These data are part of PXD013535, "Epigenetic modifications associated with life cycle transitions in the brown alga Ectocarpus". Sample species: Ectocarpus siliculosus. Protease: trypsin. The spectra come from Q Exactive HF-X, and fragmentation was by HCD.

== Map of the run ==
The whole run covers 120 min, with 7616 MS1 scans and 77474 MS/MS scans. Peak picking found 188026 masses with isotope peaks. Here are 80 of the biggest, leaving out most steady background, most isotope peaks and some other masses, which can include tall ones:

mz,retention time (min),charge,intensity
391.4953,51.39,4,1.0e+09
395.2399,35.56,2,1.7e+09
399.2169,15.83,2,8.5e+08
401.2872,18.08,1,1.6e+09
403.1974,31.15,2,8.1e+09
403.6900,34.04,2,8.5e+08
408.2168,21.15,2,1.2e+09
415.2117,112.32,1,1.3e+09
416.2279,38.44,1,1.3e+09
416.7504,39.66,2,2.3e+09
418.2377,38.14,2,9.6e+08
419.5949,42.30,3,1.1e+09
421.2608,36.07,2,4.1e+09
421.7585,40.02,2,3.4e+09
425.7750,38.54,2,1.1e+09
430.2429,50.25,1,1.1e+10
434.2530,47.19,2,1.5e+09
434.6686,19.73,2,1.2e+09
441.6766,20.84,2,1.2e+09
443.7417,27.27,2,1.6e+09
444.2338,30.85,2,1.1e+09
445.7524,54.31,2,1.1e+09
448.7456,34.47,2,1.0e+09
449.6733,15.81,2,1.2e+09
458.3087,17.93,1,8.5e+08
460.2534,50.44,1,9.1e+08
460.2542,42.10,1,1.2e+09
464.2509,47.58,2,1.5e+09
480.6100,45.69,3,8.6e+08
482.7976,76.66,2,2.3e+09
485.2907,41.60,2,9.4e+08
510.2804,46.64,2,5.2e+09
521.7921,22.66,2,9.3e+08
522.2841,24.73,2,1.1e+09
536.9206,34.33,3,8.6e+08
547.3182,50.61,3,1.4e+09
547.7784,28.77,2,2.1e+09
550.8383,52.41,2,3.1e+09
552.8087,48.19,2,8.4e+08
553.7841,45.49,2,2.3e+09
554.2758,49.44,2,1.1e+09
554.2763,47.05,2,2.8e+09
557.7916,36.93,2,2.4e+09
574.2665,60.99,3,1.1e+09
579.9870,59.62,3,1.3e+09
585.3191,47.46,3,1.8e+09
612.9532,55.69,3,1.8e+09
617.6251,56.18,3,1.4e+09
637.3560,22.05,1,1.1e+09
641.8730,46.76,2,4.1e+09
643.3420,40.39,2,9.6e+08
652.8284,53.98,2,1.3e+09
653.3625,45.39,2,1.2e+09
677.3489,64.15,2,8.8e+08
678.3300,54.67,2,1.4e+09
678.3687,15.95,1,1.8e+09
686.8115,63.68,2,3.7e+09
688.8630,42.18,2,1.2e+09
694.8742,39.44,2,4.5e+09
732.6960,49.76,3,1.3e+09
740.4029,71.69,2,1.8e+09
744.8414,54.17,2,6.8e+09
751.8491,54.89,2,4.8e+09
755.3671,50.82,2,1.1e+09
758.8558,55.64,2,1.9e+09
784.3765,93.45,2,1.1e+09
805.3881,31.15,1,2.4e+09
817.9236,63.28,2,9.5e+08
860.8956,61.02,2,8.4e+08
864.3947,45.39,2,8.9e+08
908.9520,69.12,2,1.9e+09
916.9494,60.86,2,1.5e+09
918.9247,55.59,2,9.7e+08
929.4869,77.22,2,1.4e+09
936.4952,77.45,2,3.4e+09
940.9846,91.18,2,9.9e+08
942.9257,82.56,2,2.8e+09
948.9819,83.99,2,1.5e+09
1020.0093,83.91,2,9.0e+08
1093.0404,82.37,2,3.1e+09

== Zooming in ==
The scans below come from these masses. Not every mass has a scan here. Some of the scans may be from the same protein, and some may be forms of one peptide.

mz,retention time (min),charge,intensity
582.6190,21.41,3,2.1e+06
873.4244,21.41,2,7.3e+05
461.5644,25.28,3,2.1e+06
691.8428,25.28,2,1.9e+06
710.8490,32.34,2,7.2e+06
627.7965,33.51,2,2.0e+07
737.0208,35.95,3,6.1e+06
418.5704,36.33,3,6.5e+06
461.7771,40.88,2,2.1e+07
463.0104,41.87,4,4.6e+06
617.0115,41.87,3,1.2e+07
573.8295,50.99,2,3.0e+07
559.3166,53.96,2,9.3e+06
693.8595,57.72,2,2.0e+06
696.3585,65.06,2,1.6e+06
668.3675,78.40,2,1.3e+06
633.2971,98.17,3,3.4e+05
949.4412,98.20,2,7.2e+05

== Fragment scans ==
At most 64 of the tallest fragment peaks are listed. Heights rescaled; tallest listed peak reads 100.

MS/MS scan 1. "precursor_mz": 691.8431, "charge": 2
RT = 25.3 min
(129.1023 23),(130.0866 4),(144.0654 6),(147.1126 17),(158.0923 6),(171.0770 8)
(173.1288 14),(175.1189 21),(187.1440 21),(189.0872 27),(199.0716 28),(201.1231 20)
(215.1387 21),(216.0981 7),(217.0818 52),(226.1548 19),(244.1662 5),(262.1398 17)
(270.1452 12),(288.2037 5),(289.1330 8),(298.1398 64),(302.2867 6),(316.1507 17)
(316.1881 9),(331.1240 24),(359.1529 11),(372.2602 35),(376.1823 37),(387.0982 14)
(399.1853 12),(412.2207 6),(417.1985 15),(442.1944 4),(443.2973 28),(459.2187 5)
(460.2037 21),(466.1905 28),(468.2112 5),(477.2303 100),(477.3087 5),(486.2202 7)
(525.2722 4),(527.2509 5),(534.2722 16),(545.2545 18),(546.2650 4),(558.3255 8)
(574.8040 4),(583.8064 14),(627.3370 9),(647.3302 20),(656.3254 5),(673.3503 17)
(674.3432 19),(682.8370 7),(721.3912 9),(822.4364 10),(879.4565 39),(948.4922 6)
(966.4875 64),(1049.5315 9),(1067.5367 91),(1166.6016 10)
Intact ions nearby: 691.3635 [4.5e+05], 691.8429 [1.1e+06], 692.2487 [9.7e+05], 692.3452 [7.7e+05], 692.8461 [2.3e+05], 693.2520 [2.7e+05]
Assignments:
y1-H2O: 129.1023
y1-NH3: 130.0866
y1: 147.1126
internal TV-CO: 173.1288
a2: 189.0872
b2-H2O: 199.0716
internal TV: 201.1231
b2: 217.0818
internal PK: 226.1548
b3-H2O: 298.1398
b3: 316.1507
y3: 372.2602
b4-H2O: 399.1853
internal DAPK: 412.2207
b4: 417.1985
y4: 443.2973
b5-H2O: 486.2202
y10-H2O²⁺: 525.2722
y10²⁺: 534.2722
y5: 558.3255
y11-H2O²⁺: 574.8040
y11²⁺: 583.8064
p-H2O²⁺: 682.8370
y6: 721.3912
y7: 822.4364
y8: 879.4565
y9: 966.4875
y10-H2O: 1049.5315
y10: 1067.5367
y11: 1166.6016
Best candidate: DTVTSGTYDAPKK - 0.99

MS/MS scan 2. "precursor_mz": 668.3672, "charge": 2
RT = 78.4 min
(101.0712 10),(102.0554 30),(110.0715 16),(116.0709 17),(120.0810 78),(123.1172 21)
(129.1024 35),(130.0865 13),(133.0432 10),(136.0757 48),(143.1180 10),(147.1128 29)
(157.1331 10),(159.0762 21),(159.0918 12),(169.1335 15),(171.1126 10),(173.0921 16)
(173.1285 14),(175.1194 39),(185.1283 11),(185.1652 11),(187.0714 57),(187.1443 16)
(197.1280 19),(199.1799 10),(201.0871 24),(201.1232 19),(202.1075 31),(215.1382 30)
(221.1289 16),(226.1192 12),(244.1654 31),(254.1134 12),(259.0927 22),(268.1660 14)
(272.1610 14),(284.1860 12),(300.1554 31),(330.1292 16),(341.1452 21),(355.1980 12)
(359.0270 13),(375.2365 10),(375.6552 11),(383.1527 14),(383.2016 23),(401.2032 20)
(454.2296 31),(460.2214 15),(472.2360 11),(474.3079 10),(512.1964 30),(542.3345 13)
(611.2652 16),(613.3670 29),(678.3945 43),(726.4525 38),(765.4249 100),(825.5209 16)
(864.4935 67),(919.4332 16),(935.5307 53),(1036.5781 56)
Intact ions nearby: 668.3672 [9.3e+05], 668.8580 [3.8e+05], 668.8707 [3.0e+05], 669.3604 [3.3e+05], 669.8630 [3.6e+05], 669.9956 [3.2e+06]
Assignments:
imm. F: 120.0810
internal AV-CO: 143.1180
internal AL-CO: 157.1331
a2: 159.0762
internal AV: 171.1126
internal TA: 173.0921
internal VT-CO: 173.1285
y1: 175.1194
internal AL: 185.1283
b2: 187.0714
internal LT-CO: 187.1443
internal LT-H2O: 197.1280
internal VT: 201.1232
internal LT: 215.1382
a3: 272.1610
b3: 300.1554
y3: 375.2365
b4: 401.2032
b5-H2O: 454.2296
b5: 472.2360
y4: 474.3079
y6: 678.3945
y7: 765.4249
y8: 864.4935
y9: 935.5307
y10: 1036.5781
Best candidate: DALTAVSGFVVTR - 0.99

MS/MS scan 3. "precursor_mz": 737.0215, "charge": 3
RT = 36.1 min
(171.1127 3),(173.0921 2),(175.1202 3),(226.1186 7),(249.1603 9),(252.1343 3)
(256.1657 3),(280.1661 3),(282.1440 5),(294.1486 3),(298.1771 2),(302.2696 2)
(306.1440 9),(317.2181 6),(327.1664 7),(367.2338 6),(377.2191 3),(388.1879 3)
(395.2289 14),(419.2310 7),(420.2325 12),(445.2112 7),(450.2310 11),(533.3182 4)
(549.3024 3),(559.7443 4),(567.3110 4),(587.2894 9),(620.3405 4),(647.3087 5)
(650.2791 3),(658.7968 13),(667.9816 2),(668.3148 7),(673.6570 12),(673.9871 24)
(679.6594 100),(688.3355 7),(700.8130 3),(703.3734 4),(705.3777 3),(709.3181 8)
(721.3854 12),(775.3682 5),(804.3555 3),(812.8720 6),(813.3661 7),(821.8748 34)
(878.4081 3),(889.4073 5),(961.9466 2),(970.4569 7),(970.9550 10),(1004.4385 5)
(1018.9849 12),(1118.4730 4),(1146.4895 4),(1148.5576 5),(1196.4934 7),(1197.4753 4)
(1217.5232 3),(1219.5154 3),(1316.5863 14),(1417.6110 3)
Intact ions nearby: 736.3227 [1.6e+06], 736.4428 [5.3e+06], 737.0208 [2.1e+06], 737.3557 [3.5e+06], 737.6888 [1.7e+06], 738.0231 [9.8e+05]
Assignments:
b2: 173.0921
y1: 175.1202
b3-H2O: 252.1343
internal PSL-H2O: 280.1661
internal PPS: 282.1440
y5²⁺: 294.1486
internal PSL: 298.1771
internal PQT: 327.1664
y7²⁺: 388.1879
internal PPSL: 395.2289
y8²⁺: 445.2112
y4: 450.2310
b6-H2O: 549.3024
y10²⁺: 559.7443
b6: 567.3110
y5: 587.2894
internal PPSLPQ: 620.3405
y18³⁺: 647.3087
y12-NH3²⁺: 650.2791
y12²⁺: 658.7968
y19³⁺: 679.6594
y6: 688.3355
y13²⁺: 709.3181
y7: 775.3682
y15-H2O²⁺: 812.8720
y15-NH3²⁺: 813.3661
y15²⁺: 821.8748
y16²⁺: 878.4081
y8: 889.4073
y18-NH3²⁺: 961.9466
y18²⁺: 970.4569
y18²⁺+i: 970.9550
y9: 1004.4385
y19²⁺: 1018.9849
y10: 1118.4730
y12: 1316.5863
Best candidate: ATPPSLPQTPTNDNSTHSTSR - 0.99

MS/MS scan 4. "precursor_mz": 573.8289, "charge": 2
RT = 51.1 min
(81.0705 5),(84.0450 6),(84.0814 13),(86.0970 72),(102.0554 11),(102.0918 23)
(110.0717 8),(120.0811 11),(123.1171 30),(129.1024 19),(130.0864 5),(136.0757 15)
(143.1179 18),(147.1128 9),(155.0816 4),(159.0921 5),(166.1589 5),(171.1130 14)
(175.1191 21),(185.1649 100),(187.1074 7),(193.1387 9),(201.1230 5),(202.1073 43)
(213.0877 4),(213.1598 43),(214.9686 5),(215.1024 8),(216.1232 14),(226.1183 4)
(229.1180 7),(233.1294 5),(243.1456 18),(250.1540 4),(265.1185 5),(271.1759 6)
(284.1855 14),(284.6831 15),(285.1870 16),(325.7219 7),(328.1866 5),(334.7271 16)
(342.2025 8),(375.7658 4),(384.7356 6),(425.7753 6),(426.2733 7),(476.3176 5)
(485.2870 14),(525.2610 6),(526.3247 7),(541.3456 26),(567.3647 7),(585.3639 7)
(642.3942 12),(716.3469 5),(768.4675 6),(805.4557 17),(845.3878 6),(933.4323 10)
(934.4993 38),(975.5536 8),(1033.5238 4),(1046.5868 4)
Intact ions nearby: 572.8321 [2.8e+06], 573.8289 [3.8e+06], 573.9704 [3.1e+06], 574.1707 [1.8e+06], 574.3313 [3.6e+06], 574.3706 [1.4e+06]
Assignments:
imm. E-H2O: 84.0450
imm. L/I: 86.0970
imm. E: 102.0554
imm. Y: 136.0757
internal VA-CO: 143.1179
internal VA: 171.1130
y1: 175.1191
a2: 185.1649
internal VE-CO: 201.1230
b2: 213.1598
internal VE: 229.1180
internal YT: 265.1185
y5²⁺: 271.1759
b3: 342.2025
y5: 541.3456
y6: 642.3942
y7: 805.4557
y8: 934.4993
Best candidate: LVEYTPVAVR - 0.99

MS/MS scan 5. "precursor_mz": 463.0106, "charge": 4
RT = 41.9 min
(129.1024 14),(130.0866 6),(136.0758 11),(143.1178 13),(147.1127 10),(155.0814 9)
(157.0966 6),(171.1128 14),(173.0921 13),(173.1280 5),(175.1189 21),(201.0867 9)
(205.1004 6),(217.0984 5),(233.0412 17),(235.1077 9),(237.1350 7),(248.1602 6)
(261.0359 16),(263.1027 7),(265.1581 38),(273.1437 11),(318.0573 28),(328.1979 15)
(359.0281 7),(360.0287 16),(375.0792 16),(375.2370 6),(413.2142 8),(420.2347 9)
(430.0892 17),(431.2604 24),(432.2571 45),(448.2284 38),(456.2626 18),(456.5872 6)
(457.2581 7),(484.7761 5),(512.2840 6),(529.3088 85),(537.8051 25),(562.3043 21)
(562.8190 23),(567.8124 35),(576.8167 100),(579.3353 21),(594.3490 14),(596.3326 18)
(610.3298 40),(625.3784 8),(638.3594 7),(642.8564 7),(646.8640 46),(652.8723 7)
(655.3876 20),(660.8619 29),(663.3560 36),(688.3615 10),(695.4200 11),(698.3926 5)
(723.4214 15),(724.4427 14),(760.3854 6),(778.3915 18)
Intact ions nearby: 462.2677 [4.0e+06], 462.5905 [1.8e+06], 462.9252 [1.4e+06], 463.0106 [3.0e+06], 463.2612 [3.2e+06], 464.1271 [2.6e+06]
Assignments:
y1: 175.1189
y5²⁺: 265.1581
b5²⁺: 273.1437
y3: 375.2370
a4: 420.2347
y4: 432.2571
b4: 448.2284
b9²⁺: 484.7761
y5-NH3: 512.2840
y5: 529.3088
b11²⁺: 576.8167
y12²⁺: 596.3326
y13²⁺: 652.8723
b13²⁺: 660.8619
Best candidate: RGSFPLGPRPSPAPGSLR - 0.99

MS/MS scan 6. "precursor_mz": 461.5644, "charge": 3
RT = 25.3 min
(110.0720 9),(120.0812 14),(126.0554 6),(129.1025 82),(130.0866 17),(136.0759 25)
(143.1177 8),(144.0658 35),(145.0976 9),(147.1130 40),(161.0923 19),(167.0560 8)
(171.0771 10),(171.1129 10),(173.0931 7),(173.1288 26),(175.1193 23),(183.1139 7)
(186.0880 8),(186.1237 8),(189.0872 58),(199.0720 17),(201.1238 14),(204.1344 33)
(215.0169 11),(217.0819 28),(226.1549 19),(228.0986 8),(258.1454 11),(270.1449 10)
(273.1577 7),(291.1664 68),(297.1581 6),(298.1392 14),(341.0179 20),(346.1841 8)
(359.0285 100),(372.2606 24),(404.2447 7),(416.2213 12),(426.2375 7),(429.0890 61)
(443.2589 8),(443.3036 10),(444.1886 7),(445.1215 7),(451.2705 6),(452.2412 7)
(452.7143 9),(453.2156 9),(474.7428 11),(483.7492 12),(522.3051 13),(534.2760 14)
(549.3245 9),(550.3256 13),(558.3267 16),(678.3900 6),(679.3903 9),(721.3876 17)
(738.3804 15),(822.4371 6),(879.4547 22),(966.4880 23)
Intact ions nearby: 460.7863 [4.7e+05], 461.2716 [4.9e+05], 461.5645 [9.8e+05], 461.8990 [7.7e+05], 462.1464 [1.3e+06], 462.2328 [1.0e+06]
Same neutral mass as scan 1, at another charge and at about the same time. The peaks in common include scan 1's y3, y4, y5, y6, y7, y8, y9 and y10²⁺.
Assignments:
y1-H2O: 129.1025
y1-NH3: 130.0866
imm. Y: 136.0759
y1: 147.1130
a2: 189.0872
b2-H2O: 199.0720
b2: 217.0819
b3-H2O: 298.1392
y3: 372.2606
y4: 443.3036
y9-H2O²⁺: 474.7428
y9²⁺: 483.7492
y10²⁺: 534.2760
y5: 558.3267
y6: 721.3876
y7: 822.4371
y8: 879.4547
y9: 966.4880
Best candidate: DTVTSGTYDAPKK - 0.99

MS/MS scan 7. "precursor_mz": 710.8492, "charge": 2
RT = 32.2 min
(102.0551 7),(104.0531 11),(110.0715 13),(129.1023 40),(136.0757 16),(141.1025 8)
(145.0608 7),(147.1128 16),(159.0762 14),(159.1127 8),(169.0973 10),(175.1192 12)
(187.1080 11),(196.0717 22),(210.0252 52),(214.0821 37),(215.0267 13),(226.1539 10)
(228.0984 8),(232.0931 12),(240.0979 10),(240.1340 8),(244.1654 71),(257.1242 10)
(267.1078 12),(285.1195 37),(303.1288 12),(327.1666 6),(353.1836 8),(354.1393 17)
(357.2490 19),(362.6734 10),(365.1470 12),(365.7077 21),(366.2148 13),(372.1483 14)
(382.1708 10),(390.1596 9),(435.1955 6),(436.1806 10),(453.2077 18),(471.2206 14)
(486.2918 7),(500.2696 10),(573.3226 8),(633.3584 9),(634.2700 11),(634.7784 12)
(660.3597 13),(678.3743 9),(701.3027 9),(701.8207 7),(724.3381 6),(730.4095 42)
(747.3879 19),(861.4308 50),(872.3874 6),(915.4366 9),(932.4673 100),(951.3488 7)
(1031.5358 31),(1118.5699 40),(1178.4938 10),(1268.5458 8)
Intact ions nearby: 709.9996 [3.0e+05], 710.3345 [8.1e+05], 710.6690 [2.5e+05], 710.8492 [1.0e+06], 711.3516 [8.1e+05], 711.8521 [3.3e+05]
Assignments:
imm. E: 102.0551
y1-H2O: 129.1023
b2: 145.0608
y1: 147.1128
internal SA: 159.0762
internal SV-CO: 159.1127
internal SV-H2O: 169.0973
internal SV: 187.1080
b3-H2O: 214.0821
y2-H2O: 226.1539
b3: 232.0931
y2: 244.1654
b4-H2O: 285.1195
b4: 303.1288
y3: 357.2490
b5-H2O: 372.1483
b5: 390.1596
b6-H2O: 471.2206
y4: 486.2918
y5: 573.3226
y6: 660.3597
y7: 747.3879
y8: 861.4308
y9-NH3: 915.4366
y9: 932.4673
y10: 1031.5358
y11: 1118.5699
Best candidate: GSSASVANSSSELPK - 0.99

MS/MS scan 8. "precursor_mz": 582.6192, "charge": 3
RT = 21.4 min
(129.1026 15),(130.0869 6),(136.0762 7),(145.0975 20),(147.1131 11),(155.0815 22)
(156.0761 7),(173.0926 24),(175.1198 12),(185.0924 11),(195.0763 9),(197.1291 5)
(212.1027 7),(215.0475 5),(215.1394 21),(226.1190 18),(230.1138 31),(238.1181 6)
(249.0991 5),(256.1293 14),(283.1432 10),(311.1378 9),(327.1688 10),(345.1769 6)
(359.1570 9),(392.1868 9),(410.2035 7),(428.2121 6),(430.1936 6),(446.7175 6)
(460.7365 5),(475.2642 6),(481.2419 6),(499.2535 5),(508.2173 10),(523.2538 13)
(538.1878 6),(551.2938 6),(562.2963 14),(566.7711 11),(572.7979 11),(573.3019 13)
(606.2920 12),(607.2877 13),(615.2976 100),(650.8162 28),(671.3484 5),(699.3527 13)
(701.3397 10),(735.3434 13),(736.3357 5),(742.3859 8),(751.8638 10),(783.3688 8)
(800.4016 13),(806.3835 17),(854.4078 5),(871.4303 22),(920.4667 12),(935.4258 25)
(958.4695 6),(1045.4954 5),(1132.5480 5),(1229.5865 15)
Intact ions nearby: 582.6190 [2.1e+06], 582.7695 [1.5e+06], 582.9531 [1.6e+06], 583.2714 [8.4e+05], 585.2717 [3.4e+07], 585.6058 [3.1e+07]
Assignments:
a2: 145.0975
b2-H2O: 155.0815
b2: 173.0926
y1: 175.1198
internal PS: 185.0924
b3-H2O: 226.1190
internal APS-H2O: 238.1181
internal APS: 256.1293
b4-H2O: 327.1688
b4: 345.1769
y8-NH3²⁺: 392.1868
b5-H2O: 428.2121
y5: 475.2642
b6-H2O: 499.2535
y11²⁺: 523.2538
y6: 562.2963
y12²⁺: 566.7711
y13-H2O²⁺: 606.2920
y13²⁺: 615.2976
y14²⁺: 650.8162
y7: 699.3527
b8: 701.3397
y16²⁺: 751.8638
y8-NH3: 783.3688
y8: 800.4016
y9-NH3: 854.4078
y9: 871.4303
y10: 958.4695
y11: 1045.4954
y12: 1132.5480
y13: 1229.5865
Best candidate: ATATTAPSSSATHSAASAR - 0.99
Looks chimeric with: TQEAQVDM(ox)AR (2+, m/z 582.77): b2 230.1138, b3 359.1570, b4 430.1936, y4 508.2173, y5 607.2877, y6 735.3434, y7 806.3835, y8 935.4258

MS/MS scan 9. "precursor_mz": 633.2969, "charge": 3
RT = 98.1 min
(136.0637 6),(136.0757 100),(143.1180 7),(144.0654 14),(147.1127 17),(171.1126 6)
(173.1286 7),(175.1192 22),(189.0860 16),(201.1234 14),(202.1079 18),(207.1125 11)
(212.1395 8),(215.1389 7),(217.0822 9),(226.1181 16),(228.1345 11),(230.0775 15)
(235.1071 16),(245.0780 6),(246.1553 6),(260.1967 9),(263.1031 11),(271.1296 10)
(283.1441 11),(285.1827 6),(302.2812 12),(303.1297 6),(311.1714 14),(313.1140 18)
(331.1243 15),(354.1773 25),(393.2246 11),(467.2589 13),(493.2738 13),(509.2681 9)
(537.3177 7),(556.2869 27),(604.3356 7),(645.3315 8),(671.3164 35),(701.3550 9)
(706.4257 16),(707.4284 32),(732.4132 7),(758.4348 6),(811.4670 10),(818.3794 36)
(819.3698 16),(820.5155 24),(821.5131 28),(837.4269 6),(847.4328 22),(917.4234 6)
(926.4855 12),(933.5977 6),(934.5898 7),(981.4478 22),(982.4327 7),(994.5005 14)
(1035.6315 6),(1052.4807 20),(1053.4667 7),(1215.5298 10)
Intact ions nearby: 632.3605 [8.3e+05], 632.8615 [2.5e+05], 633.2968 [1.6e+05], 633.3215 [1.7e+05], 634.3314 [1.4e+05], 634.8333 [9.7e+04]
Assignments:
imm. Y: 136.0757
y1: 175.1192
a2: 189.0860
b2: 217.0822
y2: 246.1553
internal PQQ: 354.1773
y3: 393.2246
internal PQQI: 467.2589
y4: 556.2869
y5: 671.3164
y6: 818.3794
b8: 917.4234
y7: 981.4478
y8: 1052.4807
y9: 1215.5298
Best candidate: DTPQQIYAYFDYFAR - 0.99

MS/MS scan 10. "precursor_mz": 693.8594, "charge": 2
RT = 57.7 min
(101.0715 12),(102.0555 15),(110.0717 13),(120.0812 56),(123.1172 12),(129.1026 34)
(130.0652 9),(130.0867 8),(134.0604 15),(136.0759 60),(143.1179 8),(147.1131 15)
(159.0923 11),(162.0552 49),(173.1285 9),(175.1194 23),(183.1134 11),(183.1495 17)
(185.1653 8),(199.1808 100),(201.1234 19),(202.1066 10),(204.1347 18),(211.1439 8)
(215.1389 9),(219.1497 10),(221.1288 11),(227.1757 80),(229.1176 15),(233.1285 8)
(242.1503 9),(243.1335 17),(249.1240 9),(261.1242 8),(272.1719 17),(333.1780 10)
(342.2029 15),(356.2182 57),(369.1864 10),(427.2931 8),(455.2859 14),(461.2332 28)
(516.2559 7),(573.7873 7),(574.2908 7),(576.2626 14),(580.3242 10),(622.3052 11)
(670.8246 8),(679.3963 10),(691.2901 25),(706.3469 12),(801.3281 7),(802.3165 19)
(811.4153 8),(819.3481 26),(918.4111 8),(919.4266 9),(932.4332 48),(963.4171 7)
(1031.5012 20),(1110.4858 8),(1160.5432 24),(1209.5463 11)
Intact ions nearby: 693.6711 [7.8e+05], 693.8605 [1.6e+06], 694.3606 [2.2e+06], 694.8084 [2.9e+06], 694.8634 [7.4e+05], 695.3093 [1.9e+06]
Assignments:
imm. Q: 101.0715
imm. E: 102.0555
y1-H2O: 129.1026
y1-NH3: 130.0867
y1: 147.1131
a2: 199.1808
internal EV-CO: 201.1234
y2: 204.1347
internal LE-CO: 215.1389
b2: 227.1757
internal EV: 229.1176
internal LQ: 242.1503
internal LE: 243.1335
y3: 333.1780
internal LEV: 342.2029
b3: 356.2182
a4: 427.2931
b4: 455.2859
y5: 461.2332
y10²⁺: 516.2559
y6: 576.2626
b6-NH3: 679.3963
y7: 691.2901
y8-NH3: 802.3165
y8: 819.3481
y9: 932.4332
y10: 1031.5012
y11: 1160.5432
Best candidate: LLEVLQDDGAEGK - 0.99

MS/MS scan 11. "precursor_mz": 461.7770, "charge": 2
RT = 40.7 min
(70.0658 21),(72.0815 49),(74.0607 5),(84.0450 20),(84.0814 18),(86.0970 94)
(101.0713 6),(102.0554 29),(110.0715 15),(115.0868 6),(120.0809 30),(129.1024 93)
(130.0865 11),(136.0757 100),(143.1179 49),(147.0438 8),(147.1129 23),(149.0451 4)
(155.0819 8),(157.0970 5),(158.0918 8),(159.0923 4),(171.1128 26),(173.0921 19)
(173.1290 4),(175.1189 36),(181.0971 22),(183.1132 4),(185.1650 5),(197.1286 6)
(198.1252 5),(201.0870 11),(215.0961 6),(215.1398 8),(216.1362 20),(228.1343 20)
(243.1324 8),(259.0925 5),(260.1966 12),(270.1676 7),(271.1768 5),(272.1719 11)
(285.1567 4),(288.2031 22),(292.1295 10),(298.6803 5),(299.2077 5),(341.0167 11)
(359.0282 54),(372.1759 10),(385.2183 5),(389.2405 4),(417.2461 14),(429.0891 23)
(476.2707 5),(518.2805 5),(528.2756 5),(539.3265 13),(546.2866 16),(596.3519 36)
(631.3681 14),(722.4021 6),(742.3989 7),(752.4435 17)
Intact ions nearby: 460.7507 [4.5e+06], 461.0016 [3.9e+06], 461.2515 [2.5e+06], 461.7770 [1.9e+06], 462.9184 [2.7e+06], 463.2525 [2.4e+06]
Assignments:
imm. P: 70.0658
imm. V: 72.0815
imm. L/I: 86.0970
a2: 143.1179
y1-NH3: 158.0918
b2: 171.1128
y1: 175.1189
b3: 228.1343
y5²⁺: 270.1676
y2: 272.1719
y6²⁺: 298.6803
y5: 539.3265
y6: 596.3519
y8: 752.4435
Best candidate: AVGVGPGIPR - 0.99

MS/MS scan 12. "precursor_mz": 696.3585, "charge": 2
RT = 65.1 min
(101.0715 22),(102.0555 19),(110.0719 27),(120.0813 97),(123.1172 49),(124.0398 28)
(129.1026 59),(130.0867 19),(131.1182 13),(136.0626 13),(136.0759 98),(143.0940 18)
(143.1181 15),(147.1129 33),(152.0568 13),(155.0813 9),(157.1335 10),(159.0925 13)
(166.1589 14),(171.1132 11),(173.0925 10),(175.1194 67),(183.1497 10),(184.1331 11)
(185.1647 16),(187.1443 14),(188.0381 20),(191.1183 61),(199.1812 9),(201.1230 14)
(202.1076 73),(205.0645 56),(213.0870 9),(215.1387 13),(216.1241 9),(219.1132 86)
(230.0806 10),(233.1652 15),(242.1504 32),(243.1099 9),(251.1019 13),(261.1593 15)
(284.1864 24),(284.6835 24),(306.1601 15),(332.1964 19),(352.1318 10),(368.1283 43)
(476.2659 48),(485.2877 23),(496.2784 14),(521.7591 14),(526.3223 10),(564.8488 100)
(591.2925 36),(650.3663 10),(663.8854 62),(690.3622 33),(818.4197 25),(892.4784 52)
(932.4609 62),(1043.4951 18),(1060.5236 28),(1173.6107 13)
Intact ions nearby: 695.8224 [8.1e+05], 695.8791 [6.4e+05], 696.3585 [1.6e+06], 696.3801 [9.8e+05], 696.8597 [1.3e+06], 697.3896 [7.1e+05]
Assignments:
imm. Q: 101.0715
imm. F: 120.0813
y1: 175.1194
a2: 191.1183
b2: 219.1132
y2: 306.1601
b3: 332.1964
y4: 476.2659
y9-H2O²⁺: 521.7591
y5: 591.2925
y6: 690.3622
y7: 818.4197
y8: 932.4609
y9-NH3: 1043.4951
y9: 1060.5236
y10: 1173.6107
Best candidate: AFLQNQVDGLMR - 0.99

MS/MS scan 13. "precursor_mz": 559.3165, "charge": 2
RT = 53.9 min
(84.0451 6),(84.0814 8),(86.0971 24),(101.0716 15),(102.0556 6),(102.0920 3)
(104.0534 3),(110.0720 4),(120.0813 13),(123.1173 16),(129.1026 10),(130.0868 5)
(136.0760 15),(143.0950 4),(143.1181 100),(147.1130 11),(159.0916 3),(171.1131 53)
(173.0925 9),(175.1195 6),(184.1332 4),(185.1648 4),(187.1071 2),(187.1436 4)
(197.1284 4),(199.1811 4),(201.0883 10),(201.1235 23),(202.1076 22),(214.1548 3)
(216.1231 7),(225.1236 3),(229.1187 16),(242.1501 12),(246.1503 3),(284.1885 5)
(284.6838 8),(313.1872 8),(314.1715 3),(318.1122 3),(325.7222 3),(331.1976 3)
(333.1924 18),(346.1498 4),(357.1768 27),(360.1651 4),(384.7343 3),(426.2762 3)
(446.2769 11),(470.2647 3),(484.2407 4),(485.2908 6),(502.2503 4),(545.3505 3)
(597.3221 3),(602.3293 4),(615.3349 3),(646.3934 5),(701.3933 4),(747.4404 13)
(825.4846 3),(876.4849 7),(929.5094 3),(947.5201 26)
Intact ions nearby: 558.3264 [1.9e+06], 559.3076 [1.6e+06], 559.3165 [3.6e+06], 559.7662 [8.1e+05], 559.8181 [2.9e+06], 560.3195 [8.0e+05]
Assignments:
imm. E-H2O: 84.0451
imm. K-NH3: 84.0814
imm. L/I: 86.0971
imm. E: 102.0556
y1-H2O: 129.1026
y1-NH3: 130.0868
a2: 143.1181
y1: 147.1130
imm. W: 159.0916
b2: 171.1131
internal AE-CO: 173.0925
internal AE: 201.0883
internal TV: 201.1235
a3: 214.1548
b3: 242.1501
y2: 333.1924
y3: 446.2769
y4: 545.3505
y5: 646.3934
y6: 747.4404
y7: 876.4849
y8-H2O: 929.5094
y8: 947.5201
Best candidate: AVAETTVLWK - 0.95

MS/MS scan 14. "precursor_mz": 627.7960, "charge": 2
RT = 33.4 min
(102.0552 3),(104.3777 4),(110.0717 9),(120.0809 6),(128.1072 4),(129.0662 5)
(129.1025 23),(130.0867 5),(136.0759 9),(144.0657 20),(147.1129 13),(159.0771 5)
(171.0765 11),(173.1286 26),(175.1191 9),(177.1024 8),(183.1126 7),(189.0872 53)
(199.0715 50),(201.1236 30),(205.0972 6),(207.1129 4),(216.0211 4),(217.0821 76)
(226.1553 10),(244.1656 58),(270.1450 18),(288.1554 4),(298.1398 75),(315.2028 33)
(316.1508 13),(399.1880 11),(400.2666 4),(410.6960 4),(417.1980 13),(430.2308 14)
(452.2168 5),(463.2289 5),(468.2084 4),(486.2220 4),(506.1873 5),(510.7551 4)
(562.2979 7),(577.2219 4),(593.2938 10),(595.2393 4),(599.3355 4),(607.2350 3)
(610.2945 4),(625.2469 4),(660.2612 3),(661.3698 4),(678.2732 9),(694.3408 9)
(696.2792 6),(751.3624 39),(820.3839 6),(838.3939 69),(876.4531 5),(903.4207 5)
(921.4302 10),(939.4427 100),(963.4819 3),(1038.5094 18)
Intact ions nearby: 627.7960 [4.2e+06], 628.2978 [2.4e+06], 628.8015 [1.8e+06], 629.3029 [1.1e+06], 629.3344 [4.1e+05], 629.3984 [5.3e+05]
Relative to scan 6, the neutral mass is about 128.09 Da lighter. The peaks in common include that scan's b2 and y1. Shifted by that mass: scan 6's y3 to 244.1656 (y2 here), y4 to 315.2028 (y3 here), y5 to 430.2308 (y4 here), y6 to 593.2938 (y5 here), y7 to 694.3408 (y6 here).
Assignments:
y1-H2O: 129.1025
y1-NH3: 130.0867
imm. Y: 136.0759
y1: 147.1129
internal GT: 159.0771
internal TV-CO: 173.1286
internal TV-H2O: 183.1126
a2: 189.0872
b2-H2O: 199.0715
internal TV: 201.1236
b2: 217.0821
y2-H2O: 226.1553
y2: 244.1656
a3: 288.1554
b3-H2O: 298.1398
y3: 315.2028
b3: 316.1508
b4-H2O: 399.1880
y8-H2O²⁺: 410.6960
b4: 417.1980
y4: 430.2308
b5-H2O: 486.2220
y10-H2O²⁺: 510.7551
y5: 593.2938
y6: 694.3408
y7: 751.3624
y8-H2O: 820.3839
y8: 838.3939
y9-H2O: 921.4302
y9: 939.4427
y10: 1038.5094
Best candidate: DTVTSGTYDAPK - 0.99

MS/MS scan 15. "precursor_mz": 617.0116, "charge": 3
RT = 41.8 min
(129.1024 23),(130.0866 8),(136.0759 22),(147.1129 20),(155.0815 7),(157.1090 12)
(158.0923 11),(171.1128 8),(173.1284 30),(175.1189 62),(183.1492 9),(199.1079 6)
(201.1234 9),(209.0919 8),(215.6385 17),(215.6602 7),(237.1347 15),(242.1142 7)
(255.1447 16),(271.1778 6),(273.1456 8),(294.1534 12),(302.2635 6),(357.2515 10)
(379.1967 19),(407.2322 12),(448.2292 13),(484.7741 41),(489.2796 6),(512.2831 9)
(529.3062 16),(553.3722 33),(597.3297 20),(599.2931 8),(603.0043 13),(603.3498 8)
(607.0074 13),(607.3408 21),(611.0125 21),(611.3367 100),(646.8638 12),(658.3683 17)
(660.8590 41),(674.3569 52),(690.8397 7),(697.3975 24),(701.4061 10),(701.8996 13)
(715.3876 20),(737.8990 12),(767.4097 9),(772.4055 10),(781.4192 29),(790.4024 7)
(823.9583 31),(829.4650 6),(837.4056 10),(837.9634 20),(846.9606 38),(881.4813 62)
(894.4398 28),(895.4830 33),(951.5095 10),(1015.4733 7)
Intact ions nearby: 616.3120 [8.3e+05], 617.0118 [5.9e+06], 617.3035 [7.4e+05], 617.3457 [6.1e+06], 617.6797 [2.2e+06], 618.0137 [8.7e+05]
Same neutral mass as scan 5, in a different charge state and at about the same time. Shared peaks include that scan's b4, b5²⁺, b9²⁺, b13²⁺, y1 and y5.
Assignments:
internal GP: 155.0815
y1-H2O: 157.1090
y1-NH3: 158.0923
internal LG: 171.1128
internal SL-CO: 173.1284
y1: 175.1189
internal SL: 201.1234
internal PGS: 242.1142
y2-NH3: 271.1778
b5²⁺: 273.1456
b4: 448.2292
b9²⁺: 484.7741
y5-NH3: 512.2831
y5: 529.3062
p-H2O³⁺: 611.0125
p-NH3³⁺: 611.3367
b6: 658.3683
b13²⁺: 660.8590
y7: 697.3975
y14²⁺: 701.4061
b7: 715.3876
b15²⁺: 737.8990
y8-NH3: 767.4097
b16-H2O²⁺: 772.4055
b16²⁺: 781.4192
b17²⁺: 837.9634
y17²⁺: 846.9606
y9: 881.4813
b9-NH3: 951.5095
Best candidate: RGSFPLGPRPSPAPGSLR - 0.99

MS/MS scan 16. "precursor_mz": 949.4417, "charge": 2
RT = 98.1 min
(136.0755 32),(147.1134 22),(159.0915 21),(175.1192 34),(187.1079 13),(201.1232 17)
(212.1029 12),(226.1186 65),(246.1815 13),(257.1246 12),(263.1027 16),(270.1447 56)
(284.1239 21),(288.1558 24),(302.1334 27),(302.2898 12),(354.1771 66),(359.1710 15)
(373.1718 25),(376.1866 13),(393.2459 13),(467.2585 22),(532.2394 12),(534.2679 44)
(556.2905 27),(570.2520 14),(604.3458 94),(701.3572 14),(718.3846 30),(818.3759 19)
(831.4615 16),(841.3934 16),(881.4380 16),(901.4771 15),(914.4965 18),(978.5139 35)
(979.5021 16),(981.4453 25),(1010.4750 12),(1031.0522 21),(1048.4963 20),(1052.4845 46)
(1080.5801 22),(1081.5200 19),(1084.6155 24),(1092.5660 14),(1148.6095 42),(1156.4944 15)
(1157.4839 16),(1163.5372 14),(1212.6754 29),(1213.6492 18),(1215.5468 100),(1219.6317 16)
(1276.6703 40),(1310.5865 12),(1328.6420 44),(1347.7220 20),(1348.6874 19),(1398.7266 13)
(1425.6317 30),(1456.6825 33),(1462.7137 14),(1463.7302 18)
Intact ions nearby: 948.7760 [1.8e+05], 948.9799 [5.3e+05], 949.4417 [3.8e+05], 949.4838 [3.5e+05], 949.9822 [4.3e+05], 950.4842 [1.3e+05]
Same neutral mass as scan 9, in a different charge state and at about the same time. Recurring here: that scan's y1, y4, y6, y7, y8 and y9.
Assignments:
imm. Y: 136.0755
y1: 175.1192
internal PQQ: 354.1771
internal PQQI: 467.2585
y4: 556.2905
b5: 570.2520
internal PQQIYA: 701.3572
y6: 818.3759
y13²⁺: 841.3934
y7: 981.4453
y8: 1052.4845
y9: 1215.5468
y10: 1328.6420
y11: 1456.6825
Best candidate: DTPQQIYAYFDYFAR - 0.99
Looks chimeric with: SSIFDAGAGIM(ox)LNPNFVK (2+, m/z 948.98): y1 147.1134, y2 246.1815, b3 288.1558, y5 604.3458, y6 718.3846, y8 978.5139, y10 1148.6095, y12 1276.6703

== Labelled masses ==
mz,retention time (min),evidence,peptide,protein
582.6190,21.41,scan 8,ATATTAPSSSATHSAASAR,Similar to Uncharacterized protein conserved in bacteria with a cystatin-like fold (D7FUF9)
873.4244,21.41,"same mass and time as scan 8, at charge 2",ATATTAPSSSATHSAASAR,Similar to Uncharacterized protein conserved in bacteria with a cystatin-like fold (D7FUF9)
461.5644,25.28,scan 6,DTVTSGTYDAPKK,Similar to Uncharacterized protein conserved in bacteria with a cystatin-like fold (D7FUF9)
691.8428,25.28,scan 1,DTVTSGTYDAPKK,Similar to Uncharacterized protein conserved in bacteria with a cystatin-like fold (D7FUF9)
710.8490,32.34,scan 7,GSSASVANSSSELPK,Similar to Uncharacterized protein conserved in bacteria with a cystatin-like fold (D7FUF9)
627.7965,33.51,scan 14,DTVTSGTYDAPK,Similar to Uncharacterized protein conserved in bacteria with a cystatin-like fold (D7FUF9)
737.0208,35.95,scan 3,ATPPSLPQTPTNDNSTHSTSR,Similar to Uncharacterized protein conserved in bacteria with a cystatin-like fold (D7FUF9)
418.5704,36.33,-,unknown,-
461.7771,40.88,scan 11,AVGVGPGIPR,Similar to Uncharacterized protein conserved in bacteria with a cystatin-like fold (D7FUF9)
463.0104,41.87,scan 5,RGSFPLGPRPSPAPGSLR,Similar to Uncharacterized protein conserved in bacteria with a cystatin-like fold (D7FUF9)
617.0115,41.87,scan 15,RGSFPLGPRPSPAPGSLR,Similar to Uncharacterized protein conserved in bacteria with a cystatin-like fold (D7FUF9)
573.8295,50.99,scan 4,LVEYTPVAVR,Similar to Uncharacterized protein conserved in bacteria with a cystatin-like fold (D7FUF9)
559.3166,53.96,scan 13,AVAETTVLWK,Similar to Uncharacterized protein conserved in bacteria with a cystatin-like fold (D7FUF9)
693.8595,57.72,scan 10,LLEVLQDDGAEGK,Similar to Uncharacterized protein conserved in bacteria with a cystatin-like fold (D7FUF9)
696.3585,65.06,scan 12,AFLQNQVDGLMR,Similar to Uncharacterized protein conserved in bacteria with a cystatin-like fold (D7FUF9)
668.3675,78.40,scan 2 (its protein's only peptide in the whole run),DALTAVSGFVVTR,Peptidase S59 domain-containing protein (D7FX93) (rests on one peptide)
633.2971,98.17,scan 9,DTPQQIYAYFDYFAR,Similar to Uncharacterized protein conserved in bacteria with a cystatin-like fold (D7FUF9)
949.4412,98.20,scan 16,DTPQQIYAYFDYFAR,Similar to Uncharacterized protein conserved in bacteria with a cystatin-like fold (D7FUF9)

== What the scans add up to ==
- Scans 1, 3, 4, 5, 6, 7, 8, 9, 10, 11, 12, 13, 14, 15 and 16: 12 peptides of Similar to Uncharacterized protein conserved in bacteria with a cystatin-like fold (Esi_0027_0133, D7FUF9). These scans cover residues 40-52, 66-77, 106-159, 175-197, 218-232, 311-320, 397-406 and 486-504 of its 651 residues.